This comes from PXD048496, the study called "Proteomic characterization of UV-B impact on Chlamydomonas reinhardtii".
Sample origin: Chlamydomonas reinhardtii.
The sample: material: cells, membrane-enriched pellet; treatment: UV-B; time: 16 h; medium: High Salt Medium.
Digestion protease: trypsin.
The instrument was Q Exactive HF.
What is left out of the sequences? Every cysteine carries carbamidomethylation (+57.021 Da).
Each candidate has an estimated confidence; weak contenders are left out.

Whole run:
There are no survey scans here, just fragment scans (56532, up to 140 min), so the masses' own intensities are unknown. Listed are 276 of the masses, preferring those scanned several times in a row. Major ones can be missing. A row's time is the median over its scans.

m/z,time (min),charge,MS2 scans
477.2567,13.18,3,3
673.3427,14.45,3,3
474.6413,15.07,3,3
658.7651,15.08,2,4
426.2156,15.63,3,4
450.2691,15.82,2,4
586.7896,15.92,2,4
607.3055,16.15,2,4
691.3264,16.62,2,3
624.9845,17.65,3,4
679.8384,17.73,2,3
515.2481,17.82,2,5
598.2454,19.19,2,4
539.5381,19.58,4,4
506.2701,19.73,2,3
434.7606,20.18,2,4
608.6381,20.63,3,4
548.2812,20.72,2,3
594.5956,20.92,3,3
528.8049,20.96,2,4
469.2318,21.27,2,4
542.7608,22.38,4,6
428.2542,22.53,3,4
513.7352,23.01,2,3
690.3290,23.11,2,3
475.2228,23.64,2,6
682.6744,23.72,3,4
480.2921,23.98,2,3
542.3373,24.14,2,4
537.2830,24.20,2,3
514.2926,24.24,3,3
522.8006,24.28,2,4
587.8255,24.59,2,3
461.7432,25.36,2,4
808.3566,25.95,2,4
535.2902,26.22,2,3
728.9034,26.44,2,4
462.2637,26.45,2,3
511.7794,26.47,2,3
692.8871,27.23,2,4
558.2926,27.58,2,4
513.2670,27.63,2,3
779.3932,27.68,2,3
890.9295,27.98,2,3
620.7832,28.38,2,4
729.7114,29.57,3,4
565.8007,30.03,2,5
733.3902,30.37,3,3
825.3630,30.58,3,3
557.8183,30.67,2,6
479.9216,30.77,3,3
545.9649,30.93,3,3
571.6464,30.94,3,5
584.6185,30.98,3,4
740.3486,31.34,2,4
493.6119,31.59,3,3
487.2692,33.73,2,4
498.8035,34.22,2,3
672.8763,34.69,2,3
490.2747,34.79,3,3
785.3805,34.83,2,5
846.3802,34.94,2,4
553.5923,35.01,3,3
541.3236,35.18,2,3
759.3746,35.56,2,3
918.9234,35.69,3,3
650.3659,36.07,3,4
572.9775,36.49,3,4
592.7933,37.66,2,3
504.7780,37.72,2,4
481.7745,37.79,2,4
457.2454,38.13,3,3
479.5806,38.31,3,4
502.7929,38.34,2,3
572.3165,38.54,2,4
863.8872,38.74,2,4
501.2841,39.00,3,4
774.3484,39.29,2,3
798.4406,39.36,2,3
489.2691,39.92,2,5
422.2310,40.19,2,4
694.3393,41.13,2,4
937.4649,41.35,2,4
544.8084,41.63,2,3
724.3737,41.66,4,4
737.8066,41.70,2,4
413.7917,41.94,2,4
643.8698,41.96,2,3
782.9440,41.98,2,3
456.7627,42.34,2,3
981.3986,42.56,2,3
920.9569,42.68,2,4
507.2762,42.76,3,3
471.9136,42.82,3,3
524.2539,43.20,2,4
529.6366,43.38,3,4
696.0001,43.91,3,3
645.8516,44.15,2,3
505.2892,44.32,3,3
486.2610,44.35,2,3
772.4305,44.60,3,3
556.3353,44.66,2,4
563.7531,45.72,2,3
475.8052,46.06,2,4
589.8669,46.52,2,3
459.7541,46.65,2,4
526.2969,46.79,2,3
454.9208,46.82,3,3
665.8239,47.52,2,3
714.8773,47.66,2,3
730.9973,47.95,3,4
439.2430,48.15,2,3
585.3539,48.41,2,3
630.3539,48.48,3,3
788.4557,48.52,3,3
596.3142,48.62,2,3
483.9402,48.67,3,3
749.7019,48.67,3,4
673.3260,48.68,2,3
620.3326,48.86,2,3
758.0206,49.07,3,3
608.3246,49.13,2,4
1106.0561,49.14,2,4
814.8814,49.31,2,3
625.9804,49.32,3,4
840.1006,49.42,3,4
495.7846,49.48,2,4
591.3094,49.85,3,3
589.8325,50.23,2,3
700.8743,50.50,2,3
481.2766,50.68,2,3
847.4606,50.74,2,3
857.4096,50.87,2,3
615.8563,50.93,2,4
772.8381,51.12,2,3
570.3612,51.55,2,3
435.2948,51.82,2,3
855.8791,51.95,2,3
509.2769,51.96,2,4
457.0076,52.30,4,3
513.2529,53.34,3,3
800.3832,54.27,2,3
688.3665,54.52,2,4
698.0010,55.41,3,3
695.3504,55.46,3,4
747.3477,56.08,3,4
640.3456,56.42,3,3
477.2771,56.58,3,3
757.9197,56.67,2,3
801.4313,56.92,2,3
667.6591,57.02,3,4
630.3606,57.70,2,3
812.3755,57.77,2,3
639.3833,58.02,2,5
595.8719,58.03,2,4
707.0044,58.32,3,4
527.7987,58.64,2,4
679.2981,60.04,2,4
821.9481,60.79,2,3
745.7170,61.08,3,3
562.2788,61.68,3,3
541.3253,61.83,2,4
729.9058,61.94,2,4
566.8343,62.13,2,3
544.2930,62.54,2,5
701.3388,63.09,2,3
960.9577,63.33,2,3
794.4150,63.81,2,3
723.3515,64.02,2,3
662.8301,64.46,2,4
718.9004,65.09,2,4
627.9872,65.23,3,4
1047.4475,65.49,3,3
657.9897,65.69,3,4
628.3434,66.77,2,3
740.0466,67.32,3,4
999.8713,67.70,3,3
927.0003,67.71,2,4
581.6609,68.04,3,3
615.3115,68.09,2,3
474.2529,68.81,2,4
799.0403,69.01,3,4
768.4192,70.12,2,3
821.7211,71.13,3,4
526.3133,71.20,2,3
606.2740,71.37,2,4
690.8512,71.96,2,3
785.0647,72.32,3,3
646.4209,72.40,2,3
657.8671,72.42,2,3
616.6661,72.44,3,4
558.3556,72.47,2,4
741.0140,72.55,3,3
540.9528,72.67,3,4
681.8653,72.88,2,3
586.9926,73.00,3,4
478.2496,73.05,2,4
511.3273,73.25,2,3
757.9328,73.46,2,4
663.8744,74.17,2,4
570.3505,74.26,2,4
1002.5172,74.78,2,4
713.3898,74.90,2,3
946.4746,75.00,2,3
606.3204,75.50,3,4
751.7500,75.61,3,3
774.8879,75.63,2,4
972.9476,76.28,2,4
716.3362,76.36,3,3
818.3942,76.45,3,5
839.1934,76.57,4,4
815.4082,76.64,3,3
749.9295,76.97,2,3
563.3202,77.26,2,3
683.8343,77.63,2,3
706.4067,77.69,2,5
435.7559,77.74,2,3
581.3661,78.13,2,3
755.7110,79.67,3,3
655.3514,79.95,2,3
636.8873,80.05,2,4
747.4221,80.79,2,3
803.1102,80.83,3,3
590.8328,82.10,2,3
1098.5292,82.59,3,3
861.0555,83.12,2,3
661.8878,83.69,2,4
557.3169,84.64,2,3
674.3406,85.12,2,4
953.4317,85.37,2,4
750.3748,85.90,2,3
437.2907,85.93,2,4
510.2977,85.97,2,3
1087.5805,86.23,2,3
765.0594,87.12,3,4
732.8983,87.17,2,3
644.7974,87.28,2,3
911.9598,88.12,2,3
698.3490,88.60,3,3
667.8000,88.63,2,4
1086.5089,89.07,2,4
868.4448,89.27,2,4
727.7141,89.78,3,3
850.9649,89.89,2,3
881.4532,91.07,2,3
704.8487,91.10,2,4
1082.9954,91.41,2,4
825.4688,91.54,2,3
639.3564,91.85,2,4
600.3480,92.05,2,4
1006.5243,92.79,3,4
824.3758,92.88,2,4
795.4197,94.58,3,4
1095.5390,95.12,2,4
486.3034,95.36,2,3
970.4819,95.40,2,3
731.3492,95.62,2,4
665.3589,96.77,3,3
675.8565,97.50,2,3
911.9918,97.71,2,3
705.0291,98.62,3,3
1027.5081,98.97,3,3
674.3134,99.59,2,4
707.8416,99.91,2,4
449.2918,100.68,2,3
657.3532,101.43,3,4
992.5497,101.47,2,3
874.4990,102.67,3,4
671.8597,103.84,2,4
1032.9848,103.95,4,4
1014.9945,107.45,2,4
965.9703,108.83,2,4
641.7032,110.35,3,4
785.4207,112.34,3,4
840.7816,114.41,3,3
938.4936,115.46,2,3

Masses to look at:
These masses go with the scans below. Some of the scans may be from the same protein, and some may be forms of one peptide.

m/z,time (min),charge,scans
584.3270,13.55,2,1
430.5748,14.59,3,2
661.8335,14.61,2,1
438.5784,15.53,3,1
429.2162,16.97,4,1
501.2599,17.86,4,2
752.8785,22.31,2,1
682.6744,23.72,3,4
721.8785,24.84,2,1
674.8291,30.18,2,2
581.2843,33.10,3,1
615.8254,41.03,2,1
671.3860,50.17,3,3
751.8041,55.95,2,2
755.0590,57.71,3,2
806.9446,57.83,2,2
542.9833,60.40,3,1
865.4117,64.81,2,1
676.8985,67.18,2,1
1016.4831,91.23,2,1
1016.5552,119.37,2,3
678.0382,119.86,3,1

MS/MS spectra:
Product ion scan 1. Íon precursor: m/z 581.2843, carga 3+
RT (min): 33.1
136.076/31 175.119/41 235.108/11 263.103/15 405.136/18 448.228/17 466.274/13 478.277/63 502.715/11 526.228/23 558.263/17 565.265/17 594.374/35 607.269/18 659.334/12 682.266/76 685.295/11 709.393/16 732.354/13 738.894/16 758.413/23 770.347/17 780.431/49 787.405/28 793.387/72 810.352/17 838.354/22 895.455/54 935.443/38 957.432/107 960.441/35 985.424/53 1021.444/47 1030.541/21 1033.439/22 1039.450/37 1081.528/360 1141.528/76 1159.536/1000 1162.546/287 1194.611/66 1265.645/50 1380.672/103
Match: (fo)-AYVDALGEDADKYKR
Assignment confidence: 85%
Source protein: Uncharacterized protein (CHLRE_13g562850v5, A8HR79)
Matched peaks:
136.076/31(imm Y) 175.119/41(y1) 235.108/11(a2) 263.103/15(b2) 405.136/18(none) 448.228/17(y7(2+)) 466.274/13(y3) 478.277/63(none) 502.715/11(none) 526.228/23(none) 558.263/17(none) 565.265/17(none) 594.374/35(y4) 607.269/18(none) 659.334/12(none) 682.266/76(none) 685.295/11(none) 709.393/16(y5) 732.354/13(none) 738.894/16(none) 758.413/23(none) 770.347/17(none) 780.431/49(y6) 787.405/28(none) 793.387/72(none) 810.352/17(none) 838.354/22(none) 895.455/54(y7) 935.443/38(none) 957.432/107(none) 960.441/35(none) 985.424/53(none) 1021.444/47(none) 1030.541/21(none) 1033.439/22(b10) 1039.450/37(none) 1081.528/360(y9) 1141.528/76(none) 1159.536/1000(none) 1162.546/287(none) 1194.611/66(y10) 1265.645/50(y11) 1380.672/103(y12)

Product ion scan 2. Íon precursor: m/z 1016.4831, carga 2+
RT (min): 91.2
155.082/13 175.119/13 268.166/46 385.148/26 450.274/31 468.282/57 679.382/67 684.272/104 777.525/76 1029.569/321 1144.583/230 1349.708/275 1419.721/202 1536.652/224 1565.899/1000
Match: (pyro)-QLCNNAGFDATDVLNQLR
Assignment confidence: 90%
Source protein: T-complex protein 1 subunit eta (CHLRE_01g026550v5, A0A2K3E6E9)
Matched peaks:
155.082/13(none) 175.119/13(y1) 268.166/46(none) 385.148/26(b3) 450.274/31(none) 468.282/57(none) 679.382/67(none) 684.272/104(b6) 777.525/76(none) 1029.569/321(y9) 1144.583/230(y10) 1349.708/275(none) 1419.721/202(y13) 1536.652/224(none) 1565.899/1000(none)

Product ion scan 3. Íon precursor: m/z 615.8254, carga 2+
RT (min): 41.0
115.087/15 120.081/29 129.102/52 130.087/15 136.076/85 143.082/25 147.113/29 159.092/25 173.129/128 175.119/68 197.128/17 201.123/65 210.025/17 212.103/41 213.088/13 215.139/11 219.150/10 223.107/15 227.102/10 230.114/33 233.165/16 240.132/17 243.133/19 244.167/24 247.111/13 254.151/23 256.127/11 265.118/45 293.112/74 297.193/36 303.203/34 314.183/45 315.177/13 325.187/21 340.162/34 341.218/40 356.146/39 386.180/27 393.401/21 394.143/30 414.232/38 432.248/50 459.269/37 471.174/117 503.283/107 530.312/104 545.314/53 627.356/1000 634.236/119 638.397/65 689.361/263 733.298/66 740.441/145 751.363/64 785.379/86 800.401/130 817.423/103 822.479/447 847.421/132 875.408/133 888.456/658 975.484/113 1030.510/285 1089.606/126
Match: AASIAQWAEGVK
Assignment confidence: 99%
Source protein: Uncharacterized protein (CHLRE_12g549852v5, A0A2K3D735)
Matched peaks:
115.087/15(a2) 120.081/29(none) 129.102/52(y1-H2O) 130.087/15(y1-NH3) 136.076/85(none) 143.082/25(b2) 147.113/29(y1) 159.092/25(imm W) 173.129/128(none) 175.119/68(none) 197.128/17(none) 201.123/65(none) 210.025/17(none) 212.103/41(b3-H2O) 213.088/13(none) 215.139/11(none) 219.150/10(none) 223.107/15(none) 227.102/10(none) 230.114/33(b3) 233.165/16(none) 240.132/17(none) 243.133/19(none) 244.167/24(none) 247.111/13(none) 254.151/23(none) 256.127/11(none) 265.118/45(none) 293.112/74(none) 297.193/36(none) 303.203/34(y3) 314.183/45(none) 315.177/13(none) 325.187/21(b4-H2O) 340.162/34(none) 341.218/40(none) 356.146/39(none) 386.180/27(int. AQW) 393.401/21(none) 394.143/30(none) 414.232/38(b5) 432.248/50(y4) 459.269/37(none) 471.174/117(none) 503.283/107(y5) 530.312/104(none) 545.314/53(none) 627.356/1000(none) 634.236/119(none) 638.397/65(none) 689.361/263(y6) 733.298/66(none) 740.441/145(none) 751.363/64(none) 785.379/86(none) 800.401/130(y7-NH3) 817.423/103(y7) 822.479/447(none) 847.421/132(none) 875.408/133(none) 888.456/658(y8) 975.484/113(none) 1030.510/285(none) 1089.606/126(none)

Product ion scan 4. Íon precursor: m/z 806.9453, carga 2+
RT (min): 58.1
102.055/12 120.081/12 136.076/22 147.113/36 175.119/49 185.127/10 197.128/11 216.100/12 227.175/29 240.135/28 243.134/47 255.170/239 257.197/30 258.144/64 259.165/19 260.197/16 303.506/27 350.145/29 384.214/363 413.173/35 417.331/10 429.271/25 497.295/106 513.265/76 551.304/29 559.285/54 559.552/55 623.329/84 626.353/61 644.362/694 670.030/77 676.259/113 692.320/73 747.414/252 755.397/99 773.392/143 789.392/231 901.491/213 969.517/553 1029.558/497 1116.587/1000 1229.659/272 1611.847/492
Match: (fo)-LLELSGAKEPSALEK
Assignment confidence: 90%
Source protein: Uncharacterized protein (CHLRE_13g562850v5, A8HR79)
Matched peaks:
102.055/12(imm E) 120.081/12(none) 136.076/22(none) 147.113/36(y1) 175.119/49(none) 185.127/10(int. AL) 197.128/11(none) 216.100/12(int. SGA) 227.175/29(a2) 240.135/28(none) 243.134/47(int. LE) 255.170/239(b2) 257.197/30(none) 258.144/64(y2-H2O) 259.165/19(none) 260.197/16(none) 303.506/27(none) 350.145/29(none) 384.214/363(b3) 413.173/35(none) 417.331/10(none) 429.271/25(none) 497.295/106(b4) 513.265/76(none) 551.304/29(none) 559.285/54(none) 559.552/55(none) 623.329/84(b6-H2O) 626.353/61(y6-H2O) 644.362/694(y6) 670.030/77(none) 676.259/113(none) 692.320/73(none) 747.414/252(none) 755.397/99(y7-H2O) 773.392/143(y7) 789.392/231(none) 901.491/213(y8) 969.517/553(b9) 1029.558/497(y10) 1116.587/1000(y11) 1229.659/272(y12) 1611.847/492(none)

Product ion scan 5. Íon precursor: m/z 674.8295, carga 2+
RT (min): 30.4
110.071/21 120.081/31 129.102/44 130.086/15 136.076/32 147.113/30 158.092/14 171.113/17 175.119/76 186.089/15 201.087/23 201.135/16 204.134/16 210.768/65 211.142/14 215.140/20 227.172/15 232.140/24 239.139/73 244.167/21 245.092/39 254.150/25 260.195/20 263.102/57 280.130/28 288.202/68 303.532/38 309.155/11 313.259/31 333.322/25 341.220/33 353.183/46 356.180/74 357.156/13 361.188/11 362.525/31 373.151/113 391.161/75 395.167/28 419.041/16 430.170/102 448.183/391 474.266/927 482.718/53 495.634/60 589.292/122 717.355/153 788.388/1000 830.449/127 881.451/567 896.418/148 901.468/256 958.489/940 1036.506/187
Match: (fo)-FSQGLAQDPTTR
Assignment confidence: 85%
Source protein: Photosystem I P700 chlorophyll a apoprotein A2 (psaB, P09144)
Matched peaks:
110.071/21(none) 120.081/31(imm F) 129.102/44(none) 130.086/15(none) 136.076/32(none) 147.113/30(none) 158.092/14(y1-NH3) 171.113/17(int. GL) 175.119/76(y1) 186.089/15(int. QG) 201.087/23(none) 201.135/16(none) 204.134/16(none) 210.768/65(none) 211.142/14(none) 215.140/20(none) 227.172/15(none) 232.140/24(none) 239.139/73(none) 244.167/21(none) 245.092/39(b2-H2O) 254.150/25(none) 260.195/20(none) 263.102/57(b2) 280.130/28(none) 288.202/68(none) 303.532/38(none) 309.155/11(none) 313.259/31(none) 333.322/25(none) 341.220/33(none) 353.183/46(none) 356.180/74(none) 357.156/13(none) 361.188/11(none) 362.525/31(none) 373.151/113(b3-H2O) 391.161/75(b3) 395.167/28(none) 419.041/16(none) 430.170/102(b4-H2O) 448.183/391(b4) 474.266/927(y4) 482.718/53(none) 495.634/60(none) 589.292/122(y5) 717.355/153(y6) 788.388/1000(y7) 830.449/127(none) 881.451/567(none) 896.418/148(none) 901.468/256(y8) 958.489/940(y9) 1036.506/187(none)

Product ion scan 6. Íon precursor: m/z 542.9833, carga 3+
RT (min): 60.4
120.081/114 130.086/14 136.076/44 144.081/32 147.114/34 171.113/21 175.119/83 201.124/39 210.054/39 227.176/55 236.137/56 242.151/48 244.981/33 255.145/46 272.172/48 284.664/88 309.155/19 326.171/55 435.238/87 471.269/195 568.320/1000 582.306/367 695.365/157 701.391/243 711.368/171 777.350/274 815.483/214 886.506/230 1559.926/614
Match: VFKVPEVFIPPAGAR
Assignment confidence: 60%
Source protein: tryptophan--tRNA ligase (CHLRE_05g238322v5, A0A2K3DSZ3), if the peptide is right
Matched peaks:
120.081/114(imm F) 130.086/14(none) 136.076/44(none) 144.081/32(none) 147.114/34(none) 171.113/21(none) 175.119/83(y1) 201.124/39(none) 210.054/39(none) 227.176/55(none) 236.137/56(y5(2+)) 242.151/48(none) 244.981/33(none) 255.145/46(none) 272.172/48(none) 284.664/88(y6(2+)) 309.155/19(none) 326.171/55(int. VPE) 435.238/87(none) 471.269/195(y5) 568.320/1000(y6) 582.306/367(none) 695.365/157(none) 701.391/243(none) 711.368/171(none) 777.350/274(none) 815.483/214(none) 886.506/230(none) 1559.926/614(none)

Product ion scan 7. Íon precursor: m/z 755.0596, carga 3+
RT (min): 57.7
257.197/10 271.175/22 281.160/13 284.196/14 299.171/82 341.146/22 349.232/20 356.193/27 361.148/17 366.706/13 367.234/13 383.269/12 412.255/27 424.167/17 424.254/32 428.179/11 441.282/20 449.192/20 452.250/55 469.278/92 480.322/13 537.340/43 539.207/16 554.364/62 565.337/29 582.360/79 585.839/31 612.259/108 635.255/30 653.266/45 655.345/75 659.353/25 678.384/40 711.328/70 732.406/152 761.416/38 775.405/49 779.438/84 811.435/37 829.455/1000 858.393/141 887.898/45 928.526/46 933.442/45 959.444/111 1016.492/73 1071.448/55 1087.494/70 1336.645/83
Match: KTSTIFTPGGESEVPPVFVDR
Assignment confidence: 90%
Source protein: Bacterial surface antigen (D15) domain-containing protein (CHLRE_03g175200v5, A8IE32)
Matched peaks:
257.197/10(none) 271.175/22(none) 281.160/13(none) 284.196/14(none) 299.171/82(b3-H2O) 341.146/22(int. PGGE) 349.232/20(none) 356.193/27(none) 361.148/17(none) 366.706/13(y6(2+)) 367.234/13(none) 383.269/12(none) 412.255/27(none) 424.167/17(none) 424.254/32(none) 428.179/11(int. PGGES) 441.282/20(none) 449.192/20(none) 452.250/55(none) 469.278/92(none) 480.322/13(none) 537.340/43(none) 539.207/16(none) 554.364/62(none) 565.337/29(none) 582.360/79(none) 585.839/31(none) 612.259/108(none) 635.255/30(none) 653.266/45(none) 655.345/75(int. PPVFVD) 659.353/25(none) 678.384/40(b6) 711.328/70(none) 732.406/152(y6) 761.416/38(b7-H2O) 775.405/49(none) 779.438/84(b7) 811.435/37(none) 829.455/1000(y7) 858.393/141(none) 887.898/45(none) 928.526/46(y8) 933.442/45(none) 959.444/111(none) 1016.492/73(none) 1071.448/55(none) 1087.494/70(none) 1336.645/83(none)

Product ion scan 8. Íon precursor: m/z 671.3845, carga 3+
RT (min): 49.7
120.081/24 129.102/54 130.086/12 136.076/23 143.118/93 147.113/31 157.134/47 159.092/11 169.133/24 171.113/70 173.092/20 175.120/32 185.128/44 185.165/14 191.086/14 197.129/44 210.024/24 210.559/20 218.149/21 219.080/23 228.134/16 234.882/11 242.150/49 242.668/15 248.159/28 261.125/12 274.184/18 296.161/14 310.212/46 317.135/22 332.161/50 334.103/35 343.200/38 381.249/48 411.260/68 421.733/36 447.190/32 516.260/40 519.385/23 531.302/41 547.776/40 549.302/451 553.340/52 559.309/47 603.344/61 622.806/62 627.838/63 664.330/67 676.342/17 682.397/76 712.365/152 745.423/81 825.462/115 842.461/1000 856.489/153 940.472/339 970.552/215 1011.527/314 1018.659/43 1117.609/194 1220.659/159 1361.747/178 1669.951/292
Match: AVATPVLAATFKPPTVAETK
Assignment confidence: 90%
Source protein: Uncharacterized protein (CHLRE_13g562850v5, A8HR79)
Matched peaks:
120.081/24(imm F) 129.102/54(y1-H2O) 130.086/12(y1-NH3) 136.076/23(none) 143.118/93(a2) 147.113/31(y1) 157.134/47(none) 159.092/11(none) 169.133/24(int. PV-CO) 171.113/70(b2) 173.092/20(int. AT) 175.120/32(none) 185.128/44(none) 185.165/14(none) 191.086/14(none) 197.129/44(int. PV) 210.024/24(none) 210.559/20(none) 218.149/21(none) 219.080/23(none) 228.134/16(none) 234.882/11(none) 242.150/49(b3) 242.668/15(none) 248.159/28(y2) 261.125/12(none) 274.184/18(none) 296.161/14(int. PPT) 310.212/46(int. PVL) 317.135/22(none) 332.161/50(none) 334.103/35(none) 343.200/38(b4) 381.249/48(int. PVLA) 411.260/68(int. TPVL) 421.733/36(y8(2+)) 447.190/32(none) 516.260/40(none) 519.385/23(none) 531.302/41(none) 547.776/40(none) 549.302/451(none) 553.340/52(none) 559.309/47(y10(2+)) 603.344/61(none) 622.806/62(none) 627.838/63(none) 664.330/67(none) 676.342/17(none) 682.397/76(none) 712.365/152(none) 745.423/81(none) 825.462/115(none) 842.461/1000(y8) 856.489/153(none) 940.472/339(none) 970.552/215(y9) 1011.527/314(none) 1018.659/43(none) 1117.609/194(y10) 1220.659/159(none) 1361.747/178(none) 1669.951/292(y16)
Probable co-eluting peptide: AIM(ox)ADLYPSFAK (2+), giving b2 185.128, y2 218.149, b3 332.161, y5 549.302, y6 712.365, y8 940.472

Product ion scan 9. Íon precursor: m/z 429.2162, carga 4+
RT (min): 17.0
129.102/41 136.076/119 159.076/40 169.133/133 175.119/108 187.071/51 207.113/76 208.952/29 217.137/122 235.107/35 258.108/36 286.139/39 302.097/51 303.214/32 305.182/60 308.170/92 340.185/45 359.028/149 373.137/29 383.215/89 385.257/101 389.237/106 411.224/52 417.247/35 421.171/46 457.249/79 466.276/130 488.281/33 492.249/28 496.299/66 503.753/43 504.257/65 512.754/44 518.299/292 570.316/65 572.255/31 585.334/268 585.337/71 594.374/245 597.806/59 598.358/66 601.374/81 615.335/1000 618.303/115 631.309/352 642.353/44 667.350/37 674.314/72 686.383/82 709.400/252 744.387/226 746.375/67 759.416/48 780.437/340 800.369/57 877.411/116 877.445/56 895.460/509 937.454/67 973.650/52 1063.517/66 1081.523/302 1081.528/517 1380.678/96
Relative to scan 1, the neutral mass is about 28.00 Da lighter. Shared peaks include that scan's y1, y3, y4, y5, y6, y7, y9 and y12. Shifted by that mass: that scan's b2 to 235.107.
Match: AYVDALGEDADKYKR
Assignment confidence: 99%
Source protein: Uncharacterized protein (CHLRE_13g562850v5, A8HR79)
Matched peaks:
129.102/41(none) 136.076/119(imm Y) 159.076/40(none) 169.133/133(none) 175.119/108(y1) 187.071/51(none) 207.113/76(a2) 208.952/29(none) 217.137/122(none) 235.107/35(b2) 258.108/36(none) 286.139/39(int. VDA) 302.097/51(int. GED) 303.214/32(y2) 305.182/60(none) 308.170/92(none) 340.185/45(none) 359.028/149(none) 373.137/29(int. GEDA) 383.215/89(none) 385.257/101(none) 389.237/106(none) 411.224/52(none) 417.247/35(none) 421.171/46(none) 457.249/79(none) 466.276/130(y3) 488.281/33(none) 492.249/28(none) 496.299/66(none) 503.753/43(y8-H2O(2+)) 504.257/65(none) 512.754/44(y8(2+)) 518.299/292(none) 570.316/65(none) 572.255/31(none) 585.334/268(none) 585.337/71(none) 594.374/245(y4) 597.806/59(y10(2+)) 598.358/66(none) 601.374/81(none) 615.335/1000(none) 618.303/115(none) 631.309/352(none) 642.353/44(none) 667.350/37(none) 674.314/72(none) 686.383/82(none) 709.400/252(y5) 744.387/226(none) 746.375/67(none) 759.416/48(none) 780.437/340(y6) 800.369/57(none) 877.411/116(none) 877.445/56(y7-H2O) 895.460/509(y7) 937.454/67(none) 973.650/52(none) 1063.517/66(y9-H2O) 1081.523/302(none) 1081.528/517(y9) 1380.678/96(y12)

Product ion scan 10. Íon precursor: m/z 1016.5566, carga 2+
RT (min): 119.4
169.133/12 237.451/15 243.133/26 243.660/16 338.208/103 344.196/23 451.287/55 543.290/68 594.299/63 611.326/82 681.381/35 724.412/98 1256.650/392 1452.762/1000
Match: (pyro)-QILIEPVFAQWIQAAHGK
Assignment confidence: 90%
Source protein: Photosystem I P700 chlorophyll a apoprotein A2 (psaB, P09144)
Matched peaks:
169.133/12(none) 237.451/15(none) 243.133/26(int. IE) 243.660/16(none) 338.208/103(b3) 344.196/23(int. PVF) 451.287/55(b4) 543.290/68(int. PVFAQ) 594.299/63(y6-NH3) 611.326/82(y6) 681.381/35(none) 724.412/98(y7) 1256.650/392(y11) 1452.762/1000(y13)

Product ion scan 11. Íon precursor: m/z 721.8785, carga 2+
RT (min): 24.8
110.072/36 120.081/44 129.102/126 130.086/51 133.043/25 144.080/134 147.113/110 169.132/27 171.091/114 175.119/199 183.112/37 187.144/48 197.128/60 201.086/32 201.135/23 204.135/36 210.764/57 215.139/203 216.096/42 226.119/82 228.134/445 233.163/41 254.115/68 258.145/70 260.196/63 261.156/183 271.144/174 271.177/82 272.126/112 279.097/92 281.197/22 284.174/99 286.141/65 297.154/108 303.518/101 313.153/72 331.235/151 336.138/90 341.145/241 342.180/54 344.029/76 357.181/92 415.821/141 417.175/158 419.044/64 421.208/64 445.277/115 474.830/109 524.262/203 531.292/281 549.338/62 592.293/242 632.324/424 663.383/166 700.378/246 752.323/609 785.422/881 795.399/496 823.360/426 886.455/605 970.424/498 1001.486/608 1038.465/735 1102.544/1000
Match: INLTDTPDQIANK
Assignment confidence: 99%
Source protein: tryptophan--tRNA ligase (CHLRE_05g238322v5, A0A2K3DSZ3)
Matched peaks:
110.072/36(none) 120.081/44(none) 129.102/126(y1-H2O) 130.086/51(y1-NH3) 133.043/25(none) 144.080/134(none) 147.113/110(y1) 169.132/27(none) 171.091/114(none) 175.119/199(none) 183.112/37(none) 187.144/48(none) 197.128/60(none) 201.086/32(none) 201.135/23(none) 204.135/36(none) 210.764/57(none) 215.139/203(none) 216.096/42(none) 226.119/82(none) 228.134/445(b2) 233.163/41(none) 254.115/68(none) 258.145/70(none) 260.196/63(none) 261.156/183(y2) 271.144/174(none) 271.177/82(none) 272.126/112(none) 279.097/92(none) 281.197/22(none) 284.174/99(none) 286.141/65(none) 297.154/108(none) 303.518/101(none) 313.153/72(none) 331.235/151(none) 336.138/90(none) 341.145/241(int. PDQ) 342.180/54(none) 344.029/76(none) 357.181/92(none) 415.821/141(none) 417.175/158(none) 419.044/64(none) 421.208/64(none) 445.277/115(y4) 474.830/109(none) 524.262/203(none) 531.292/281(none) 549.338/62(none) 592.293/242(none) 632.324/424(none) 663.383/166(none) 700.378/246(none) 752.323/609(none) 785.422/881(y7) 795.399/496(none) 823.360/426(none) 886.455/605(y8) 970.424/498(none) 1001.486/608(y9) 1038.465/735(none) 1102.544/1000(y10)

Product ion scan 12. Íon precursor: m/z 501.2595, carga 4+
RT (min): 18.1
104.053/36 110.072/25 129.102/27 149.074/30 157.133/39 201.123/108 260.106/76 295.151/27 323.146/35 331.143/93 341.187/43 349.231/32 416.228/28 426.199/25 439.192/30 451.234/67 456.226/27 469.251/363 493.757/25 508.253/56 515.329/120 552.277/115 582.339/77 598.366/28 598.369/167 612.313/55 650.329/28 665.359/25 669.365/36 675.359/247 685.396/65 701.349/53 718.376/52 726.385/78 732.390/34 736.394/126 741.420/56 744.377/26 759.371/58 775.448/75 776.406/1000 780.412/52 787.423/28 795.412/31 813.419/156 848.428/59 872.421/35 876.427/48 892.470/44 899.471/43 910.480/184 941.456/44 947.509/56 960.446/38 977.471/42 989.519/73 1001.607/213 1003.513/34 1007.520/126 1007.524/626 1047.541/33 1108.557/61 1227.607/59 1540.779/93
Match: MQAILEAHTPPSGSLGAGHK
Assignment confidence: 99%
Source protein: Photosystem I P700 chlorophyll a apoprotein A2 (psaB, P09144)
Matched peaks:
104.053/36(imm M) 110.072/25(imm H) 129.102/27(y1-H2O) 149.074/30(none) 157.133/39(none) 201.123/108(none) 260.106/76(b2) 295.151/27(none) 323.146/35(int. GAGH) 331.143/93(b3) 341.187/43(none) 349.231/32(none) 416.228/28(none) 426.199/25(int. PPSGS) 439.192/30(int. EAHT) 451.234/67(none) 456.226/27(none) 469.251/363(y5) 493.757/25(none) 508.253/56(none) 515.329/120(none) 552.277/115(none) 582.339/77(y6) 598.366/28(none) 598.369/167(none) 612.313/55(none) 650.329/28(y14-NH3(2+)) 665.359/25(none) 669.365/36(y7) 675.359/247(none) 685.396/65(none) 701.349/53(none) 718.376/52(none) 726.385/78(y8) 732.390/34(none) 736.394/126(none) 741.420/56(none) 744.377/26(none) 759.371/58(none) 775.448/75(none) 776.406/1000(none) 780.412/52(none) 787.423/28(none) 795.412/31(y9-H2O) 813.419/156(y9) 848.428/59(none) 872.421/35(none) 876.427/48(b8-H2O) 892.470/44(y10-H2O) 899.471/43(none) 910.480/184(y10) 941.456/44(none) 947.509/56(none) 960.446/38(none) 977.471/42(none) 989.519/73(y11-H2O) 1001.607/213(none) 1003.513/34(none) 1007.520/126(none) 1007.524/626(y11) 1047.541/33(none) 1108.557/61(none) 1227.607/59(y13-H2O) 1540.779/93(y16-H2O)

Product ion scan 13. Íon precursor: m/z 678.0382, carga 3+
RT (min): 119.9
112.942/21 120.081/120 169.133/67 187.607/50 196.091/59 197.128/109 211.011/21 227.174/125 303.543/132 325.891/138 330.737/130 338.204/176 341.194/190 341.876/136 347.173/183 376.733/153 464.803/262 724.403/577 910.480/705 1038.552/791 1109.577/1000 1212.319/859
Match: (pyro)-QILIEPVFAQWIQAAHGK
Assignment confidence: 90%
Source protein: Photosystem I P700 chlorophyll a apoprotein A2 (psaB, P09144)
Matched peaks:
112.942/21(none) 120.081/120(imm F) 169.133/67(none) 187.607/50(none) 196.091/59(none) 197.128/109(a2) 211.011/21(none) 227.174/125(int. IL) 303.543/132(none) 325.891/138(none) 330.737/130(none) 338.204/176(b3) 341.194/190(y3) 341.876/136(none) 347.173/183(none) 376.733/153(none) 464.803/262(none) 724.403/577(y7) 910.480/705(y8) 1038.552/791(none) 1109.577/1000(y10) 1212.319/859(none)

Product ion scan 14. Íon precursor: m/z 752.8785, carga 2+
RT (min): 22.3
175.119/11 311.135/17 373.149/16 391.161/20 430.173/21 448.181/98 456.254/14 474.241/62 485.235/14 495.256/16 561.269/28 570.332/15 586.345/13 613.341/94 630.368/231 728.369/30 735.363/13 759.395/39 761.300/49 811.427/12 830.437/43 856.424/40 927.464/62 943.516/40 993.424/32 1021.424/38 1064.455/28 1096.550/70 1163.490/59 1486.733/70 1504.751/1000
Match: (fo)-FSQGLAQDPTTRR
Assignment confidence: 40%
Source protein: Photosystem I P700 chlorophyll a apoprotein A2 (psaB, P09144), if the peptide is right
Matched peaks:
175.119/11(y1) 311.135/17(none) 373.149/16(b3-H2O) 391.161/20(b3) 430.173/21(b4-H2O) 448.181/98(b4) 456.254/14(int. PTTR) 474.241/62(none) 485.235/14(none) 495.256/16(none) 561.269/28(b5) 570.332/15(none) 586.345/13(none) 613.341/94(y5-NH3) 630.368/231(y5) 728.369/30(y6-NH3) 735.363/13(none) 759.395/39(none) 761.300/49(none) 811.427/12(none) 830.437/43(none) 856.424/40(y7-NH3) 927.464/62(y8-NH3) 943.516/40(none) 993.424/32(none) 1021.424/38(none) 1064.455/28(none) 1096.550/70(none) 1163.490/59(none) 1486.733/70(none) 1504.751/1000(precursor)

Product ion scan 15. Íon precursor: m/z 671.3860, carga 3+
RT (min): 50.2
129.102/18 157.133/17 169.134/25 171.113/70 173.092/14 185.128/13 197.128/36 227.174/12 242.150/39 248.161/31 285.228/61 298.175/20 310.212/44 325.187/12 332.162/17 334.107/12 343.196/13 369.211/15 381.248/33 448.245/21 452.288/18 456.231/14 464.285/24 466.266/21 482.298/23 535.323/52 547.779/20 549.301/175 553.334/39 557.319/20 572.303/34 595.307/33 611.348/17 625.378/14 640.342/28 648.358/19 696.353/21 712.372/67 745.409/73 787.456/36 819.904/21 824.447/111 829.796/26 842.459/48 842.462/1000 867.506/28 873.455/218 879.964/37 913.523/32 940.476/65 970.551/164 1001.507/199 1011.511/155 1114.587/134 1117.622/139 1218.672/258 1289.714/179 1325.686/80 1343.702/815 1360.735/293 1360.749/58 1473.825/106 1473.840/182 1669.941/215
The same precursor as scan 8. The peaks in common include scan 8's b2, b3, b4, y2, y8, y9, y10 and y16.
Match: AVATPVLAATFKPPTVAETK
Assignment confidence: 99%
Source protein: Uncharacterized protein (CHLRE_13g562850v5, A8HR79)
Matched peaks:
129.102/18(y1-H2O) 157.133/17(none) 169.134/25(int. PV-CO) 171.113/70(b2) 173.092/14(int. AT) 185.128/13(none) 197.128/36(int. PV) 227.174/12(none) 242.150/39(b3) 248.161/31(y2) 285.228/61(none) 298.175/20(int. TPV) 310.212/44(int. PVL) 325.187/12(b4-H2O) 332.162/17(none) 334.107/12(none) 343.196/13(b4) 369.211/15(int. VATP) 381.248/33(int. PVLA) 448.245/21(y4) 452.288/18(int. PVLAA) 456.231/14(none) 464.285/24(none) 466.266/21(int. PPTVA) 482.298/23(none) 535.323/52(none) 547.779/20(none) 549.301/175(none) 553.334/39(int. PVLAAT) 557.319/20(none) 572.303/34(none) 595.307/33(int. PPTVAE) 611.348/17(none) 625.378/14(none) 640.342/28(none) 648.358/19(y6) 696.353/21(none) 712.372/67(none) 745.409/73(y7) 787.456/36(none) 819.904/21(none) 824.447/111(y8-H2O) 829.796/26(none) 842.459/48(none) 842.462/1000(y8) 867.506/28(none) 873.455/218(none) 879.964/37(none) 913.523/32(none) 940.476/65(none) 970.551/164(y9) 1001.507/199(none) 1011.511/155(none) 1114.587/134(none) 1117.622/139(y10) 1218.672/258(y11) 1289.714/179(y12) 1325.686/80(none) 1343.702/815(none) 1360.735/293(none) 1360.749/58(y13) 1473.825/106(y14) 1473.840/182(none) 1669.941/215(y16)
Probable co-eluting peptide: AIM(ox)ADLYPSFAK (2+), giving b2 185.128, b3 332.162, y5 549.301, y8 940.476, y9 1011.511

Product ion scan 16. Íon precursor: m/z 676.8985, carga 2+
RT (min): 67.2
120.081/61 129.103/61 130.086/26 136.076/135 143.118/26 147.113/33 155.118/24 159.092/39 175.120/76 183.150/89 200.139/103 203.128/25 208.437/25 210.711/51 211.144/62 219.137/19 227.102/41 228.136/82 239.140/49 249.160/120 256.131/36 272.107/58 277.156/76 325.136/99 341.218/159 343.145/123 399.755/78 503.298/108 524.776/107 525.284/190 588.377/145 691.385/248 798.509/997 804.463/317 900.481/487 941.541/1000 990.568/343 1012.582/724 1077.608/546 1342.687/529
Match: NLLAPESVLQLR
Assignment confidence: 90%
Source protein: Phytanoyl-CoA dioxygenase (CHLRE_07g320900v5, A0A2K3DJ17)
Matched peaks:
120.081/61(none) 129.103/61(none) 130.086/26(none) 136.076/135(none) 143.118/26(none) 147.113/33(none) 155.118/24(none) 159.092/39(none) 175.120/76(y1) 183.150/89(none) 200.139/103(a2) 203.128/25(none) 208.437/25(none) 210.711/51(none) 211.144/62(none) 219.137/19(none) 227.102/41(none) 228.136/82(b2) 239.140/49(none) 249.160/120(none) 256.131/36(none) 272.107/58(none) 277.156/76(none) 325.136/99(none) 341.218/159(b3) 343.145/123(none) 399.755/78(none) 503.298/108(none) 524.776/107(none) 525.284/190(none) 588.377/145(none) 691.385/248(none) 798.509/997(none) 804.463/317(none) 900.481/487(none) 941.541/1000(y8) 990.568/343(none) 1012.582/724(y9) 1077.608/546(none) 1342.687/529(none)

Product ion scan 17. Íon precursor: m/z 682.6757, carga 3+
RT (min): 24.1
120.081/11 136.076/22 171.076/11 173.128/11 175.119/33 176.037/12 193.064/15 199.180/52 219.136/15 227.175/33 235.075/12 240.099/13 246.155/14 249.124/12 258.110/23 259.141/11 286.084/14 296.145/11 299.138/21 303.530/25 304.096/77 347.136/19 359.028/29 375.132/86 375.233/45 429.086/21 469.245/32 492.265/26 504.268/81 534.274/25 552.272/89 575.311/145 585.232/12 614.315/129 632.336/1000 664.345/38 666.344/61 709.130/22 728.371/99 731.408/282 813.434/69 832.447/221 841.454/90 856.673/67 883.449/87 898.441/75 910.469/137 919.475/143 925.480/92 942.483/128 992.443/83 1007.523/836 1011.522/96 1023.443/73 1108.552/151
Match: (fo)-M(ox)QAILEAHTPPSGSLGAGHK
Assignment confidence: 40%
Source protein: Photosystem I P700 chlorophyll a apoprotein A2 (psaB, P09144), if the peptide is right
Matched peaks:
120.081/11(none) 136.076/22(none) 171.076/11(none) 173.128/11(none) 175.119/33(none) 176.037/12(b1) 193.064/15(none) 199.180/52(none) 219.136/15(none) 227.175/33(none) 235.075/12(none) 240.099/13(b2-CH4SO) 246.155/14(none) 249.124/12(none) 258.110/23(none) 259.141/11(none) 286.084/14(b2-H2O) 296.145/11(none) 299.138/21(none) 303.530/25(none) 304.096/77(b2) 347.136/19(a3) 359.028/29(none) 375.132/86(b3) 375.233/45(none) 429.086/21(none) 469.245/32(y5) 492.265/26(none) 504.268/81(y11(2+)) 534.274/25(none) 552.272/89(none) 575.311/145(none) 585.232/12(none) 614.315/129(y13-H2O(2+)) 632.336/1000(none) 664.345/38(none) 666.344/61(b6-CH4SO) 709.130/22(none) 728.371/99(none) 731.408/282(none) 813.434/69(y9) 832.447/221(none) 841.454/90(none) 856.673/67(none) 883.449/87(none) 898.441/75(none) 910.469/137(y10) 919.475/143(none) 925.480/92(none) 942.483/128(none) 992.443/83(none) 1007.523/836(y11) 1011.522/96(none) 1023.443/73(none) 1108.552/151(none)

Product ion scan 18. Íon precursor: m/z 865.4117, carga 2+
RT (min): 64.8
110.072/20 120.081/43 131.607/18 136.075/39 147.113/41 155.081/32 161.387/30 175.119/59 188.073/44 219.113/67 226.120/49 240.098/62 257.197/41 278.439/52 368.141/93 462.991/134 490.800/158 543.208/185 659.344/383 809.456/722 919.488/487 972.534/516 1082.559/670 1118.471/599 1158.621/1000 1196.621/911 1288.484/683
Match: AFDAENYFIQENLR
Assignment confidence: 90%
Source protein: Putative ABC transporter (CrMRP2, Q50JT7)
Matched peaks:
110.072/20(none) 120.081/43(imm F) 131.607/18(none) 136.075/39(imm Y) 147.113/41(none) 155.081/32(none) 161.387/30(none) 175.119/59(y1) 188.073/44(none) 219.113/67(b2) 226.120/49(none) 240.098/62(none) 257.197/41(none) 278.439/52(none) 368.141/93(none) 462.991/134(none) 490.800/158(none) 543.208/185(none) 659.344/383(y5) 809.456/722(none) 919.488/487(y7) 972.534/516(none) 1082.559/670(y8) 1118.471/599(none) 1158.621/1000(none) 1196.621/911(none) 1288.484/683(none)

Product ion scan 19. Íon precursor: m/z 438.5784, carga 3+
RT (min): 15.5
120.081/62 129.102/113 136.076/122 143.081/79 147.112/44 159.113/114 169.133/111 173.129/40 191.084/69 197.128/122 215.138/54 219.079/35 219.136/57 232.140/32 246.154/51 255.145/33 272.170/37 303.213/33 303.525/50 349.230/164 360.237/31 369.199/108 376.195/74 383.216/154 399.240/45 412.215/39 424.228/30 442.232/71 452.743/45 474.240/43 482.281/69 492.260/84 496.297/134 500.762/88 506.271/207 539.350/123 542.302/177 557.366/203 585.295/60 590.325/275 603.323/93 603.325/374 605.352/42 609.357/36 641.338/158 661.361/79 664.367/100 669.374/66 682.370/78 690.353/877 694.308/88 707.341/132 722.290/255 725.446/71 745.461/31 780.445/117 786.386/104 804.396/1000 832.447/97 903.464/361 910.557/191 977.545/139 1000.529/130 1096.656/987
Match: ITVPVYAQHGTK
Assignment confidence: 99%
Source protein: Serine aminopeptidase S33 domain-containing protein (CHLRE_17g718600v5, A0A2K3CQ50)
Matched peaks:
120.081/62(none) 129.102/113(y1-H2O) 136.076/122(imm Y) 143.081/79(none) 147.112/44(y1) 159.113/114(none) 169.133/111(none) 173.129/40(none) 191.084/69(none) 197.128/122(b2-H2O) 215.138/54(b2) 219.079/35(none) 219.136/57(none) 232.140/32(none) 246.154/51(none) 255.145/33(none) 272.170/37(none) 303.213/33(none) 303.525/50(none) 349.230/164(none) 360.237/31(none) 369.199/108(none) 376.195/74(none) 383.216/154(none) 399.240/45(none) 412.215/39(none) 424.228/30(y4-H2O) 442.232/71(none) 452.743/45(none) 474.240/43(none) 482.281/69(none) 492.260/84(none) 496.297/134(none) 500.762/88(y9(2+)) 506.271/207(none) 539.350/123(none) 542.302/177(none) 557.366/203(none) 585.295/60(none) 590.325/275(none) 603.323/93(none) 603.325/374(none) 605.352/42(none) 609.357/36(none) 641.338/158(y6) 661.361/79(none) 664.367/100(none) 669.374/66(none) 682.370/78(none) 690.353/877(none) 694.308/88(none) 707.341/132(none) 722.290/255(none) 725.446/71(none) 745.461/31(none) 780.445/117(none) 786.386/104(y7-H2O) 804.396/1000(y7) 832.447/97(none) 903.464/361(y8) 910.557/191(none) 977.545/139(none) 1000.529/130(none) 1096.656/987(none)

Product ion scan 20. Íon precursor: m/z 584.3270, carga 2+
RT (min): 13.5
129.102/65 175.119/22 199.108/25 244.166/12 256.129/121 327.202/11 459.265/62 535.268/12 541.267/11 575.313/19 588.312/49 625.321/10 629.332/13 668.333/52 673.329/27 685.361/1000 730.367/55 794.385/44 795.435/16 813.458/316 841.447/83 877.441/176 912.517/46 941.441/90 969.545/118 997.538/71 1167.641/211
Match: (fo)-AVGVKPEAVNR
Assignment confidence: 90%
Source protein: Uncharacterized protein (CHLRE_13g562850v5, A8HR79)
Matched peaks:
129.102/65(none) 175.119/22(y1) 199.108/25(b2) 244.166/12(none) 256.129/121(b3) 327.202/11(none) 459.265/62(y4) 535.268/12(none) 541.267/11(none) 575.313/19(none) 588.312/49(y5) 625.321/10(none) 629.332/13(none) 668.333/52(y6-NH3) 673.329/27(none) 685.361/1000(y6) 730.367/55(none) 794.385/44(none) 795.435/16(none) 813.458/316(y7) 841.447/83(none) 877.441/176(none) 912.517/46(y8) 941.441/90(none) 969.545/118(y9) 997.538/71(none) 1167.641/211(precursor)

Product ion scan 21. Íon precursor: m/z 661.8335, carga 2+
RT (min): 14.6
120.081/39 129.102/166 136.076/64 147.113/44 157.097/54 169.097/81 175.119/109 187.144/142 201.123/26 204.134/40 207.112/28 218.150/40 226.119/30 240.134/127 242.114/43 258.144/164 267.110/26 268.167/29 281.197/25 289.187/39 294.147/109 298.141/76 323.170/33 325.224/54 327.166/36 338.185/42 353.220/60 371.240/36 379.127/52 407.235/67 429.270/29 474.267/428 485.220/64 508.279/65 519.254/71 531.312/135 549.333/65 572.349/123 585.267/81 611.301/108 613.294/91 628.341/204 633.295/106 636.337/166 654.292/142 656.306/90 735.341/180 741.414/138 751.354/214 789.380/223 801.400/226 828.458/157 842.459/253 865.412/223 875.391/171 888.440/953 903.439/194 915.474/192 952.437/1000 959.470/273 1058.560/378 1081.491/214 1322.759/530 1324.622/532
Match: GVTISNDGATIM(ox)K
Assignment confidence: 99%
Source protein: T-complex protein 1 subunit eta (CHLRE_01g026550v5, A0A2K3E6E9)
Matched peaks:
120.081/39(none) 129.102/166(a2) 136.076/64(none) 147.113/44(y1) 157.097/54(b2) 169.097/81(none) 175.119/109(none) 187.144/142(none) 201.123/26(none) 204.134/40(none) 207.112/28(none) 218.150/40(none) 226.119/30(none) 240.134/127(b3-H2O) 242.114/43(none) 258.144/164(b3) 267.110/26(none) 268.167/29(none) 281.197/25(none) 289.187/39(none) 294.147/109(y2) 298.141/76(none) 323.170/33(none) 325.224/54(none) 327.166/36(none) 338.185/42(none) 353.220/60(b4-H2O) 371.240/36(none) 379.127/52(none) 407.235/67(y3) 429.270/29(none) 474.267/428(none) 485.220/64(none) 508.279/65(y4) 519.254/71(none) 531.312/135(none) 549.333/65(none) 572.349/123(none) 585.267/81(none) 611.301/108(none) 613.294/91(none) 628.341/204(none) 633.295/106(none) 636.337/166(y6) 654.292/142(none) 656.306/90(none) 735.341/180(none) 741.414/138(none) 751.354/214(none) 789.380/223(none) 801.400/226(none) 828.458/157(none) 842.459/253(none) 865.412/223(y8) 875.391/171(none) 888.440/953(y9-CH4SO) 903.439/194(none) 915.474/192(none) 952.437/1000(y9) 959.470/273(none) 1058.560/378(none) 1081.491/214(none) 1322.759/530(none) 1324.622/532(none)

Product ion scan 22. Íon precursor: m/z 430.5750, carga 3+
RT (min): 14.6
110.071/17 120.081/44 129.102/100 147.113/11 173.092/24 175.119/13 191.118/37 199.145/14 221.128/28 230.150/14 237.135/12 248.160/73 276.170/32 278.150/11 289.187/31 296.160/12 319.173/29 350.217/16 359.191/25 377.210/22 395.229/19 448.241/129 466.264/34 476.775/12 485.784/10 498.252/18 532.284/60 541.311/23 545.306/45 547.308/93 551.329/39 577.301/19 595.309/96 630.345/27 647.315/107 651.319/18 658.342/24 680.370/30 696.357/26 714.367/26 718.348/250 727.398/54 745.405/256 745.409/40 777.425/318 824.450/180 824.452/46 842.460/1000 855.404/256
Compared with scan 8, this peptide measures about 722.43 Da lighter. Shared peaks include that scan's y1, y2 and y8.
Match: ATFKPPTVAETK
Assignment confidence: 99%
Source protein: Uncharacterized protein (CHLRE_13g562850v5, A8HR79)
Matched peaks:
110.071/17(none) 120.081/44(imm F) 129.102/100(y1-H2O) 147.113/11(y1) 173.092/24(b2) 175.119/13(none) 191.118/37(none) 199.145/14(none) 221.128/28(none) 230.150/14(y2-H2O) 237.135/12(none) 248.160/73(y2) 276.170/32(int. FK) 278.150/11(int. PPT-H2O) 289.187/31(none) 296.160/12(int. PPT) 319.173/29(none) 350.217/16(none) 359.191/25(y3-H2O) 377.210/22(none) 395.229/19(int. PPTV) 448.241/129(y4) 466.264/34(int. PPTVA) 476.775/12(y9-H2O(2+)) 485.784/10(y9(2+)) 498.252/18(none) 532.284/60(none) 541.311/23(none) 545.306/45(b5) 547.308/93(y5) 551.329/39(none) 577.301/19(none) 595.309/96(int. PPTVAE) 630.345/27(y6-H2O) 647.315/107(none) 651.319/18(none) 658.342/24(none) 680.370/30(none) 696.357/26(none) 714.367/26(none) 718.348/250(none) 727.398/54(y7-H2O) 745.405/256(none) 745.409/40(y7) 777.425/318(none) 824.450/180(none) 824.452/46(none) 842.460/1000(y8) 855.404/256(none)

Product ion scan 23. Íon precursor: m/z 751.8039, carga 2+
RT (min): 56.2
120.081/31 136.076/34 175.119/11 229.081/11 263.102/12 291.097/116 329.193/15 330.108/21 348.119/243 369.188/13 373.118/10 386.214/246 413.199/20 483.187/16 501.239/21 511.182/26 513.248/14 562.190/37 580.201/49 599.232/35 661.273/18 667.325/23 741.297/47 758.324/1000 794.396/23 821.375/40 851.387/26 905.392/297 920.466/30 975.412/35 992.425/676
Match: (fo)-DFGYSFPCDGPGR
Assignment confidence: 85%
Source protein: Photosystem I P700 chlorophyll a apoprotein A2 (psaB, P09144)
Matched peaks:
120.081/31(imm F) 136.076/34(imm Y) 175.119/11(y1) 229.081/11(none) 263.102/12(a2) 291.097/116(b2) 329.193/15(y3) 330.108/21(b3-H2O) 348.119/243(b3) 369.188/13(y4-NH3) 373.118/10(int. PCD) 386.214/246(y4) 413.199/20(none) 483.187/16(a4) 501.239/21(y5) 511.182/26(b4) 513.248/14(none) 562.190/37(none) 580.201/49(b5-H2O) 599.232/35(none) 661.273/18(y6) 667.325/23(none) 741.297/47(y7-NH3) 758.324/1000(y7) 794.396/23(none) 821.375/40(none) 851.387/26(none) 905.392/297(y8) 920.466/30(none) 975.412/35(none) 992.425/676(y9)

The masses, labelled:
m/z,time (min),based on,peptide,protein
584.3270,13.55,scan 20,(fo)-AVGVKPEAVNR,Uncharacterized protein (A8HR79)
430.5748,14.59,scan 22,ATFKPPTVAETK,Uncharacterized protein (A8HR79)
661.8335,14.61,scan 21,GVTISNDGATIM(ox)K,T-complex protein 1 subunit eta (A0A2K3E6E9)
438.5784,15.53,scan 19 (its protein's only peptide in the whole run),ITVPVYAQHGTK,Serine aminopeptidase S33 domain-containing protein (A0A2K3CQ50) (rests on one peptide)
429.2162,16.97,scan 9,AYVDALGEDADKYKR,Uncharacterized protein (A8HR79)
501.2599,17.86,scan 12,MQAILEAHTPPSGSLGAGHK,psaB
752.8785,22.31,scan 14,(fo)-FSQGLAQDPTTRR (only a guess),"psaB, if the peptide is right"
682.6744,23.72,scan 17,(fo)-M(ox)QAILEAHTPPSGSLGAGHK (only a guess),"psaB, if the peptide is right"
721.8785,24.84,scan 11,INLTDTPDQIANK,tryptophan--tRNA ligase (A0A2K3DSZ3)
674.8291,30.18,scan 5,(fo)-FSQGLAQDPTTR,psaB
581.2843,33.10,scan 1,(fo)-AYVDALGEDADKYKR,Uncharacterized protein (A8HR79)
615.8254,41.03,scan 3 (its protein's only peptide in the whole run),AASIAQWAEGVK,Uncharacterized protein (A0A2K3D735) (rests on one peptide)
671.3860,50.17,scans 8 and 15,AVATPVLAATFKPPTVAETK,Uncharacterized protein (A8HR79)
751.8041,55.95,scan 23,(fo)-DFGYSFPCDGPGR,psaB
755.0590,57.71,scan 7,KTSTIFTPGGESEVPPVFVDR,Bacterial surface antigen (D15) domain-containing protein (A8IE32)
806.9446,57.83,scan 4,(fo)-LLELSGAKEPSALEK,Uncharacterized protein (A8HR79)
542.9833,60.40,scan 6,VFKVPEVFIPPAGAR (uncertain),"tryptophan--tRNA ligase (A0A2K3DSZ3), if the peptide is right"
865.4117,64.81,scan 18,AFDAENYFIQENLR,CrMRP2
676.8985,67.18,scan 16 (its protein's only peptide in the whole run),NLLAPESVLQLR,Phytanoyl-CoA dioxygenase (A0A2K3DJ17) (rests on one peptide)
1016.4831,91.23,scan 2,(pyro)-QLCNNAGFDATDVLNQLR,T-complex protein 1 subunit eta (A0A2K3E6E9)
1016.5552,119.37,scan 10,(pyro)-QILIEPVFAQWIQAAHGK,psaB
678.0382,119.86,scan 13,(pyro)-QILIEPVFAQWIQAAHGK,psaB

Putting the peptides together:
- Scans 1, 4, 8, 9, 15, 20 and 22: 5 peptides of Uncharacterized protein (CHLRE_13g562850v5, A8HR79). These scans cover residues 30-49, 116-130, 185-199 and 203-213 of its 266 residues.
- Scans 2 and 21: 2 peptides of T-complex protein 1 subunit eta (CHLRE_01g026550v5, A0A2K3E6E9). These scans cover residues 59-71 and 453-470 of its 567 residues.
- Scans 5, 10, 12, 13 and 23: 4 peptides of Photosystem I P700 chlorophyll a apoprotein A2 (psaB, P09144). These scans cover residues 9-20, 302-321, 453-470 and 553-565 of its 735 residues. Scans 14 and 17 may belong here too.